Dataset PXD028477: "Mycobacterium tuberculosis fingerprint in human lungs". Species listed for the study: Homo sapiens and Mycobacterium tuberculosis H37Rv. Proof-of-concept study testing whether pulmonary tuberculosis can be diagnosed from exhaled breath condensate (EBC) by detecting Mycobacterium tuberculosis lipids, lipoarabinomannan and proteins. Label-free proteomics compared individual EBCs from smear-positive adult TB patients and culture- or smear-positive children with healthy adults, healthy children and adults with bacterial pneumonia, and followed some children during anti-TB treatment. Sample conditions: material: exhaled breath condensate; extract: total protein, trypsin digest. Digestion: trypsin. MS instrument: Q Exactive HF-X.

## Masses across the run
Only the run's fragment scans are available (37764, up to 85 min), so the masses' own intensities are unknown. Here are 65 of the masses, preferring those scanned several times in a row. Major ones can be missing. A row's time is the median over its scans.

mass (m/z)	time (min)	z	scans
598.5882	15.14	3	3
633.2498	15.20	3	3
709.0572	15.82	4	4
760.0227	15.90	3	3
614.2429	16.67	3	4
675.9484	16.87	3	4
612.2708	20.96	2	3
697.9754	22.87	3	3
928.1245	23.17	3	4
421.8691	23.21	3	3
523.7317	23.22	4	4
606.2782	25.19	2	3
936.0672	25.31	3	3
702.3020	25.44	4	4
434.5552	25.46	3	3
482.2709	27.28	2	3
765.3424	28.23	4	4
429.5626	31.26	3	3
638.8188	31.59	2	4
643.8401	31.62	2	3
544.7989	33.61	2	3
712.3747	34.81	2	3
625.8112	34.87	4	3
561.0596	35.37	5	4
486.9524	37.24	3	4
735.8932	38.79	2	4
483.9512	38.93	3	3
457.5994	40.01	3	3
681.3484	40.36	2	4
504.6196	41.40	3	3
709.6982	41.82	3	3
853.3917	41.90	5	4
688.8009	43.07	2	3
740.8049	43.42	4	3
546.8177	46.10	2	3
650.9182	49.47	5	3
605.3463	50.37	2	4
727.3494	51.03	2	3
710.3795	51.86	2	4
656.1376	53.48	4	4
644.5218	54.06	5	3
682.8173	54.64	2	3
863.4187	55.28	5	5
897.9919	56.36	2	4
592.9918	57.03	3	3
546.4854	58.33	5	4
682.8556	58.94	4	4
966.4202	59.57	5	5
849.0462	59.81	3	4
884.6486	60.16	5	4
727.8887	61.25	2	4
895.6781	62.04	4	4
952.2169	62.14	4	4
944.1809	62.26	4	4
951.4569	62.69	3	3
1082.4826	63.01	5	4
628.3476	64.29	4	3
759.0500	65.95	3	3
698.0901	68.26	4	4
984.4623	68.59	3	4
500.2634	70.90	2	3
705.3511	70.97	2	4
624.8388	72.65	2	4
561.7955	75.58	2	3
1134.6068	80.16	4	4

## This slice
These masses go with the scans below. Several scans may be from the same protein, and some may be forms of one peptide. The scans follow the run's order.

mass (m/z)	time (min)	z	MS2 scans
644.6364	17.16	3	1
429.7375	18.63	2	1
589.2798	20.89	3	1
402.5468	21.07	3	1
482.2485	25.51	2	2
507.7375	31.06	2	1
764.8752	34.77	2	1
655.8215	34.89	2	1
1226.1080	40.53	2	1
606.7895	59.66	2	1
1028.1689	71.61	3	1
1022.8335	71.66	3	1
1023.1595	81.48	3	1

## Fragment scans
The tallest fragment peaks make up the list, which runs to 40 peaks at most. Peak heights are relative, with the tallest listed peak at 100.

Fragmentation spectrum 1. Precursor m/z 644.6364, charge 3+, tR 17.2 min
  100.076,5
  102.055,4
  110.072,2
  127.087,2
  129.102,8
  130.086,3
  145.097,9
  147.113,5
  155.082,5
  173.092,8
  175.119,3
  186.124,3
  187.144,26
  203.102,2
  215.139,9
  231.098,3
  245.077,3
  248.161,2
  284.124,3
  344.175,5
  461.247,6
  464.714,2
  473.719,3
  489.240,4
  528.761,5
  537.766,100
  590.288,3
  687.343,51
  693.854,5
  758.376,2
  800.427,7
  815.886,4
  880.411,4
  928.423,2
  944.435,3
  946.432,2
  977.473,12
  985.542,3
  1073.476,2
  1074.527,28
First choice: ATEDEGSEQK(cam)IPEATNR
How sure: probable
Alternative assignments: none
Interpreted peaks: 687.343 = y6+, 145.097 = a2+, 173.092 = b2+, 800.427 = y7+, 461.247 = y4+, 344.175 = y6++, 155.082 = b2-H2O+, 693.854 = y12++, 102.055 = immonium E, 815.886 = y14++, 880.411 = y15++, 284.124 = b3-H2O+, 590.288 = y5+, 175.119 = y1+, 985.542 = y8+, 758.376 = y13++

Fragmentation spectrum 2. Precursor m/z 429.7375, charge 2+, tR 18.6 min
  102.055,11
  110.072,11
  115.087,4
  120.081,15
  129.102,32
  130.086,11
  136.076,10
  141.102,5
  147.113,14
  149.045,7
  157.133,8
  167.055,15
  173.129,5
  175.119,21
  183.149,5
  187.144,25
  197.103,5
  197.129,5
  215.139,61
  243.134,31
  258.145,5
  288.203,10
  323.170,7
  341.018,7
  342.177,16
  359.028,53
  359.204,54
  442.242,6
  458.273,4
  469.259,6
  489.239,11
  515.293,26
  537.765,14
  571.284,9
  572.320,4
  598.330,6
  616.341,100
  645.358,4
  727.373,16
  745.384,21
First choice: LETGVPSR
How sure: secure
Alternative assignments: none
Interpreted peaks: 616.341 = y6+, 215.139 = a2+, 359.204 = y3+, 243.134 = b2+, 515.293 = y5+, 745.384 = y7+, 175.119 = y1+, 727.373 = y7-H2O+, 342.177 = y3-NH3+, 102.055 = immonium E, 598.330 = y6-H2O+, 197.129 = internal VP, 258.145 = internal TGV, 458.273 = y4+

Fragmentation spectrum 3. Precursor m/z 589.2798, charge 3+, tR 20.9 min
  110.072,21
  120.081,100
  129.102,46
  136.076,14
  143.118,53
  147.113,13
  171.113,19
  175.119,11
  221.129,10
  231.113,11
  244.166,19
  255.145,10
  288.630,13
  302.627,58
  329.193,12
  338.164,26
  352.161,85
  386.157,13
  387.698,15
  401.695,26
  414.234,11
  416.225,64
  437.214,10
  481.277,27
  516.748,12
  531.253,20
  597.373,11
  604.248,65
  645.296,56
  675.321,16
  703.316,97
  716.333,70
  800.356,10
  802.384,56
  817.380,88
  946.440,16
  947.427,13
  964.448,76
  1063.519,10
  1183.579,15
First choice: HEHAEVVFTANDSGPR
How sure: secure
Alternative assignments: none
Interpreted peaks: 120.081 = immonium F, 703.316 = b6+, 817.380 = y8+, 352.161 = b6++, 964.448 = y9+, 716.333 = y7+, 604.248 = b5+, 416.225 = y4+, 302.627 = b5++, 645.296 = y6+, 802.384 = b7+, 401.695 = b7++, 110.072 = immonium H, 531.253 = y5+, 946.440 = y9-H2O+, 675.321 = a6+, 386.157 = b3-H2O+, 947.427 = y9-NH3+, 329.193 = y3+, 516.748 = b9-H2O++, 175.119 = y1+, 800.356 = y8-NH3+, 1063.519 = y10+, 437.214 = internal HAEV, 255.145 = y2-NH3+

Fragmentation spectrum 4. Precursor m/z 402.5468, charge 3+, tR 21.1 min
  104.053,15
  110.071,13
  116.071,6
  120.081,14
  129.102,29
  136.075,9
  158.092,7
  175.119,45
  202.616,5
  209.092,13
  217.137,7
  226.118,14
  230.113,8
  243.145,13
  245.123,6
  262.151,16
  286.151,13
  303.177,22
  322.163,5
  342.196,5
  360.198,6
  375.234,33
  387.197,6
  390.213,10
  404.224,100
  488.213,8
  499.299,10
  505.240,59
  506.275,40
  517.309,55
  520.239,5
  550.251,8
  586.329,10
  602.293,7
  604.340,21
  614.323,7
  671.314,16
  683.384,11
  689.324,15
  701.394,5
First choice: NKFDPSLTQR
How sure: secure
Alternative assignments: none
Interpreted peaks: 404.224 = y3+, 505.240 = b4+, 517.309 = y4+, 175.119 = y1+, 303.177 = y2+, 604.340 = y5+, 671.314 = b6-H2O+, 689.324 = b6+, 120.081 = immonium F, 226.118 = b2-NH3+, 243.145 = b2+, 286.151 = y2-NH3+, 683.384 = y6-H2O+, 499.299 = y4-H2O+, 586.329 = y5-H2O+, 390.213 = b3+, 488.213 = b4-NH3+, 230.113 = internal TQ, 158.092 = y1-NH3+, 602.293 = b5+, 387.197 = y3-NH3+, 342.196 = y6-H2O++, 202.616 = y3++, 701.394 = y6+

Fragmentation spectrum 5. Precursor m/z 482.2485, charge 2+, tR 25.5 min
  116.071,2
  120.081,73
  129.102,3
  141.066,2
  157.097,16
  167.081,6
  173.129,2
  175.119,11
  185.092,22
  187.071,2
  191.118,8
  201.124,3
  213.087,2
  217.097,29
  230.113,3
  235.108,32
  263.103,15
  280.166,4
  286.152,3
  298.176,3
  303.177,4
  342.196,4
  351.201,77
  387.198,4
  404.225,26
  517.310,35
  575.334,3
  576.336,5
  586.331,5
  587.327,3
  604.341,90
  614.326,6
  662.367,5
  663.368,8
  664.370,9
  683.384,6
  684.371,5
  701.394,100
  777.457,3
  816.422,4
Against scan 4, the neutral mass is about 242.14 Da lighter. The peaks in common include scan 4's y1+, y2+, y3+, y4+, y5+ and y6+. Moved by the same mass: scan 4's b4+ to 263.103 (b2+ here).
First choice: FDPSLTQR
How sure: secure
Alternative assignments: none
Interpreted peaks: 701.394 = y6+, 604.341 = y5+, 351.201 = y6++, 120.081 = immonium F, 517.310 = y4+, 235.108 = a2+, 404.225 = y3+, 185.092 = internal PS, 157.097 = internal PS-CO, 263.103 = b2+, 175.119 = y1+, 167.081 = internal PS-H2O, 683.384 = y6-H2O+, 586.331 = y5-H2O+, 684.371 = y6-NH3+, 303.177 = y2+, 280.166 = internal PSL-H2O, 387.198 = y3-NH3+, 816.422 = y7+, 342.196 = y6-H2O++, 286.152 = y2-NH3+, 201.124 = internal SL, 298.176 = internal PSL, 230.113 = internal TQ, 173.129 = internal SL-CO, 213.087 = internal DP

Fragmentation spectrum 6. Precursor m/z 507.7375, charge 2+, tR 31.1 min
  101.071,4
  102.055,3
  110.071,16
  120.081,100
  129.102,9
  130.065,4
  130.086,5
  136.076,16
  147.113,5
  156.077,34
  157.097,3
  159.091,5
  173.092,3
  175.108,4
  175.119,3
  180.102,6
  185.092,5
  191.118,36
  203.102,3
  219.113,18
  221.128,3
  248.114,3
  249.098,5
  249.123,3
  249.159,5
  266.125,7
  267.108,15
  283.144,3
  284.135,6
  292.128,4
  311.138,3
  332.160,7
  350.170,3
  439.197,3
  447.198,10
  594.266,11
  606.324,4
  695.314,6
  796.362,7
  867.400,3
First choice: FATTFYQH
How sure: secure
Alternative assignments: none
Interpreted peaks: 120.081 = immonium F, 191.118 = a2+, 156.077 = y1+, 219.113 = b2+, 110.071 = immonium H, 136.076 = immonium Y, 267.108 = y2-NH3+, 594.266 = y4+, 447.198 = y3+, 332.160 = internal TTF-H2O, 266.125 = y2-H2O+, 796.362 = y6+, 695.314 = y5+, 284.135 = y2+, 185.092 = internal TT-H2O, 292.128 = internal YQ, 101.071 = immonium Q, 175.108 = internal TT-CO, 283.144 = internal FY-CO, 249.123 = internal TF, 203.102 = internal TT, 173.092 = internal AT, 221.128 = internal TF-CO, 311.138 = internal FY, 439.197 = internal FYQ, 350.170 = internal TTF, 867.400 = y7+

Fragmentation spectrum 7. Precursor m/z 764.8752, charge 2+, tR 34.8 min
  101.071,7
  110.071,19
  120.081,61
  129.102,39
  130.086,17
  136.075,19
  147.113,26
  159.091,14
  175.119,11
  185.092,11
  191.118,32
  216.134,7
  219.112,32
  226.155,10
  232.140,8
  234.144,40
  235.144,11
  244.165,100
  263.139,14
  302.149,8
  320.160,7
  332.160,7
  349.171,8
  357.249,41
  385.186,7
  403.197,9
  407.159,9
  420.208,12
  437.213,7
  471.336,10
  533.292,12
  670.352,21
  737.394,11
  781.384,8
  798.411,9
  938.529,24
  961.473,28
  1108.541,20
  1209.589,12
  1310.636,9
Against scan 6, the neutral mass is about 514.28 Da heavier. The peaks in common include scan 6's b2+. Moved by the same mass: that scan's y1+ to 670.352 (y6+ here), y2+ to 798.411 (y7+ here), y3+ to 961.473 (y8+ here), y4+ to 1108.541 (y9+ here), y5+ to 1209.589 (y10+ here).
First choice: FATTFYQHLADSK
How sure: secure
Alternative assignments: none
Interpreted peaks: 120.081 = immonium F, 234.144 = y2+, 129.102 = y1-H2O+, 219.112 = b2+, 191.118 = a2+, 961.473 = y8+, 147.113 = y1+, 670.352 = y6+, 1108.541 = y9+, 110.071 = immonium H, 136.075 = immonium Y, 130.086 = y1-NH3+, 533.292 = y5+, 1209.589 = y10+, 420.208 = y4+, 403.197 = b4-H2O+, 1310.636 = y11+, 798.411 = y7+, 781.384 = y7-NH3+, 302.149 = b3-H2O+, 349.171 = y3+, 320.160 = b3+, 437.213 = internal HLAD, 216.134 = y2-H2O+, 101.071 = immonium Q

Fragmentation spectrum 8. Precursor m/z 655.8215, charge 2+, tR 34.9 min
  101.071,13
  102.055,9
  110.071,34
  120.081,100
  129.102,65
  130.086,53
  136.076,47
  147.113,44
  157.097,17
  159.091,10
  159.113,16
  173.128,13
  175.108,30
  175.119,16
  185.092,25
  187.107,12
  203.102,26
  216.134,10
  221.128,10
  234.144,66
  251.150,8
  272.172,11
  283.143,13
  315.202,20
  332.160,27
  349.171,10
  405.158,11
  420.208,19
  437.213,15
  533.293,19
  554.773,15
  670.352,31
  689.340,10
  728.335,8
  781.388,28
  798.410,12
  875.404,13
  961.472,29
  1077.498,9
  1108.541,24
Against scan 7, this peptide measures about 218.11 Da lighter. The peaks in common include that scan's y2+, y3+, y4+, y5+, y6+, y7+, y8+ and y9+.
First choice: TTFYQHLADSK
How sure: secure
Alternative assignments: none
Interpreted peaks: 120.081 = immonium F, 234.144 = y2+, 129.102 = y1-H2O+, 130.086 = y1-NH3+, 136.076 = immonium Y, 147.113 = y1+, 110.071 = immonium H, 670.352 = y6+, 175.108 = a2+, 961.472 = y8+, 781.388 = y7-NH3+, 332.160 = b3-H2O+, 203.102 = b2+, 185.092 = b2-H2O+, 1108.541 = y9+, 533.293 = y5+, 420.208 = y4+, 437.213 = b7-H2O++, 554.773 = y9++, 101.071 = immonium Q, 798.410 = y7+, 349.171 = y3+, 216.134 = y2-H2O+, 1077.498 = b9+, 251.150 = internal HL

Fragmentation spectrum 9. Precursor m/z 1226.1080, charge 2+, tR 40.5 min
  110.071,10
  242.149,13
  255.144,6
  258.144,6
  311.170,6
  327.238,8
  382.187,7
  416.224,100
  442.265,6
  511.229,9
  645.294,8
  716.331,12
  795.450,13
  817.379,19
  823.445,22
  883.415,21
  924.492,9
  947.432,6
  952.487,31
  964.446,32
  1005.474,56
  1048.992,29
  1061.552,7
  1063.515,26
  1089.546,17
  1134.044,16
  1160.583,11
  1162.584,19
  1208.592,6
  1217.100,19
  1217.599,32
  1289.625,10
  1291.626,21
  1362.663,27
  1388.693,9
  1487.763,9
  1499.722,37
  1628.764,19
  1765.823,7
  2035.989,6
Compared with scan 3, the neutral mass is about 685.38 Da heavier. The peaks in common include scan 3's y4+, y6+, y7+, y8+, y9+ and y10+. Shifted by that mass: scan 3's b5+ to 1289.625 (b12+ here), b6+ to 1388.693 (b13+ here), b7+ to 1487.763 (b14+ here).
First choice: ALGISPFHEHAEVVFTANDSGPR
How sure: secure
Alternative assignments: none
Interpreted peaks: 416.224 = y4+, 1005.474 = y18++, 1499.722 = y14+, 964.446 = y9+, 1217.599 = precursor-NH3++, 952.487 = b9+, 1048.992 = y19++, 1362.663 = y13+, 1063.515 = y10+, 823.445 = b8+, 883.415 = y16++, 1291.626 = y12+, 1162.584 = y11+, 1217.100 = precursor-H2O++, 1628.764 = y15+, 817.379 = y8+, 1089.546 = b10+, 1134.044 = y21++, 795.450 = a8+, 242.149 = b3+, 716.331 = y7+, 1160.583 = b11+, 1289.625 = b12+, 110.071 = immonium H, 511.229 = internal PFHE, 1388.693 = b13+, 924.492 = a9+, 1487.763 = b14+, 645.294 = y6+, 382.187 = internal PFH, 1765.823 = y16+, 1061.552 = a10+, 255.144 = y2-NH3+, 258.144 = internal GIS, 2035.989 = b19+, 442.265 = b5+

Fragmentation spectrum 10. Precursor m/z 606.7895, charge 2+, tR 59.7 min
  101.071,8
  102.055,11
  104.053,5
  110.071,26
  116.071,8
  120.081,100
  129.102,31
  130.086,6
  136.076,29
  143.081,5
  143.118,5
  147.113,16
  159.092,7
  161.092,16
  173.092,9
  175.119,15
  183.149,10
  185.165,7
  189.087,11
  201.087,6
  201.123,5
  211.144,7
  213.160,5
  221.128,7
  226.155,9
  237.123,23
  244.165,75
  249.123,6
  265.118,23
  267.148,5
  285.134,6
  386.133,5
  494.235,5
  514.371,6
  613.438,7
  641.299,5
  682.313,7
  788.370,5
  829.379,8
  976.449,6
First choice: TSDQIHFFFA
How sure: favoured
Alternative assignments: none
Interpreted peaks: 120.081 = immonium F, 110.071 = immonium H, 237.123 = y2+, 161.092 = a2+, 189.087 = b2+, 829.379 = b7+, 101.071 = immonium Q, 682.313 = b6+, 976.449 = b8+, 494.235 = internal DQIH

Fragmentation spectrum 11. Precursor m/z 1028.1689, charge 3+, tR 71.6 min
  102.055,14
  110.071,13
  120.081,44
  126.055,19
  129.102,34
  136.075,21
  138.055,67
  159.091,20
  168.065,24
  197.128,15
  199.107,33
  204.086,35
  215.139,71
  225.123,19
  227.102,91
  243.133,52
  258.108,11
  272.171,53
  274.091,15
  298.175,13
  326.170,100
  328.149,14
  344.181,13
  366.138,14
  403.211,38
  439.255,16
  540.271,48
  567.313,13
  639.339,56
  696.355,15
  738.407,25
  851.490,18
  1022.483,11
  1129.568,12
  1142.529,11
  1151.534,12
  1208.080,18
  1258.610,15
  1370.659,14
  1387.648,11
First choice: ELTPEVLQEWLDELEEMM(ox)LVVHMPR
How sure: uncertain
Alternative assignments: ELTPEVLQEWLDELEEM(ox)MLVVHMPR [outside chance]
The fragments leave the site open.
Interpreted peaks (top candidate): 326.170 = b3-H2O+, 227.102 = internal PE, 215.139 = a2+, 639.339 = y5+, 272.171 = y2+, 243.133 = b2+, 540.271 = y4+, 403.211 = y3+, 199.107 = internal TP, 738.407 = y6+, 159.091 = immonium W, 225.123 = b2-H2O+, 851.490 = y7+, 439.255 = internal PEVL, 1258.610 = y10+, 696.355 = internal PEVLQE, 328.149 = internal TPE, 102.055 = a1+, 344.181 = b3+, 567.313 = internal PEVLQ, 110.071 = immonium H, 1129.568 = y9+, 1022.483 = y16++, 1142.529 = y18-NH3++, 1387.648 = y11+, 258.108 = internal QE

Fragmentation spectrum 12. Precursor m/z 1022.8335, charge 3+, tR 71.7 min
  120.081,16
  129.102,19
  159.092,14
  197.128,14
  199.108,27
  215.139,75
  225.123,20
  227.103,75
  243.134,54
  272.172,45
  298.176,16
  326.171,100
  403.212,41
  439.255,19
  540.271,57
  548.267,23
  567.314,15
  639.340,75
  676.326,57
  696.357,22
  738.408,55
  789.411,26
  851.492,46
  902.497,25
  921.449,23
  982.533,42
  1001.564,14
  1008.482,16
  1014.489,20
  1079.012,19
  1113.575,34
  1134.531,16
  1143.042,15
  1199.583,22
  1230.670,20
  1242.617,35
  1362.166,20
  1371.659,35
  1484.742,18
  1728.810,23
First choice: ELTPEVLQEWLDELEEMMLVVHMPR
How sure: secure
Alternative assignments: none
Interpreted peaks: 326.171 = b3-H2O+, 639.340 = y5+, 227.103 = internal PE, 215.139 = a2+, 540.271 = y4+, 738.408 = y6+, 243.134 = b2+, 851.492 = y7+, 272.172 = y2+, 982.533 = y8+, 403.212 = y3+, 1371.659 = y11+, 1242.617 = y10+, 1113.575 = y9+, 199.108 = internal TP, 921.449 = y15++, 1728.810 = y14+, 1199.583 = y19++, 696.357 = internal PEVLQE, 1014.489 = y16++, 1362.166 = y22++, 225.123 = b2-H2O+, 1079.012 = y17++, 439.255 = internal PEVL, 1484.742 = y12+, 1134.531 = y18-NH3++, 567.314 = internal PEVLQ, 1143.042 = y18++, 159.092 = immonium W

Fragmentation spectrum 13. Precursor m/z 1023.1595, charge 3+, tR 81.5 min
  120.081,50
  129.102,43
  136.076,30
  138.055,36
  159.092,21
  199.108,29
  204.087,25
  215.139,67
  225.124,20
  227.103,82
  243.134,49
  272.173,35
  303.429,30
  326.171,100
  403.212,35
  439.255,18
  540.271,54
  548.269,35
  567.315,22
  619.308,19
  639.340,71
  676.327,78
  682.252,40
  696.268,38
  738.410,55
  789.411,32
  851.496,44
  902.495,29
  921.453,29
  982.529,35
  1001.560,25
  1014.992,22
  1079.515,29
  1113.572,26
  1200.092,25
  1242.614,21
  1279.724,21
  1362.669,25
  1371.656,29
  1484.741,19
Relative to scan 12, the neutral mass is about 0.98 Da heavier. Shared peaks include that scan's y6+, y7+, y8+, y9+, y10+, y11+, y12+ and y15++. Shifted by that mass, divided by the ion's charge: that scan's y22++ to 1362.669.
First choice: ELTPEVLQ(deam)EWLDELEEMMLVVHMPR
How sure: uncertain
Alternative assignments: none
Interpreted peaks: 326.171 = b3-H2O+, 227.103 = internal PE, 639.340 = y5+, 215.139 = a2+, 738.410 = y6+, 540.271 = y4+, 243.134 = b2+, 851.496 = y7+, 403.212 = y3+, 982.529 = y8+, 272.173 = y2+, 1371.656 = y11+, 921.453 = y15++, 199.108 = internal TP, 1113.572 = y9+, 1362.669 = y22++, 159.092 = immonium W, 1242.614 = y10+, 225.124 = b2-H2O+, 1484.741 = y12+, 439.255 = internal PEVL

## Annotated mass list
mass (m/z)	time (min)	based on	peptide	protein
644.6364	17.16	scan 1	ATEDEGSEQK(cam)IPEATNR	SERPINC1
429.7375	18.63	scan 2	LETGVPSR	IGKV1-33
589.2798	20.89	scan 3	HEHAEVVFTANDSGPR	TTR
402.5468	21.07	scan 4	NKFDPSLTQR	SERPINF2
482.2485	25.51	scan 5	FDPSLTQR	SERPINF2
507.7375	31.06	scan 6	FATTFYQH	SERPINC1
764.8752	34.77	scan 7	FATTFYQHLADSK	SERPINC1
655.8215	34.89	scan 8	TTFYQHLADSK	SERPINC1
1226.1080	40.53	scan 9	ALGISPFHEHAEVVFTANDSGPR	TTR
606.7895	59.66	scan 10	TSDQIHFFFA (uncertain)	SERPINC1, if the peptide is right
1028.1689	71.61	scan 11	ELTPEVLQEWLDELEEMM(ox)LVVHMPR (site uncertain)	SERPINC1
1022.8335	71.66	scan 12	ELTPEVLQEWLDELEEMMLVVHMPR	SERPINC1
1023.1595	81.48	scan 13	ELTPEVLQ(deam)EWLDELEEMMLVVHMPR (uncertain)	SERPINC1, if the peptide is right

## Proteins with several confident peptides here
- Scans 1, 6, 7, 8, 11 and 12: 5 peptides of Antithrombin-III (SERPINC1, P01008). These scans cover residues 62-78, 90-102 and 330-354 of its 464 residues. Scans 10 and 13 may belong here too.
- Scans 3 and 9: 2 peptides of Transthyretin (TTR, P02766). These scans cover residues 101-123 of its 147 residues.
- Scans 4 and 5: 2 peptides of Alpha-2-antiplasmin (SERPINF2, P08697). These scans cover residues 243-252 of its 491 residues.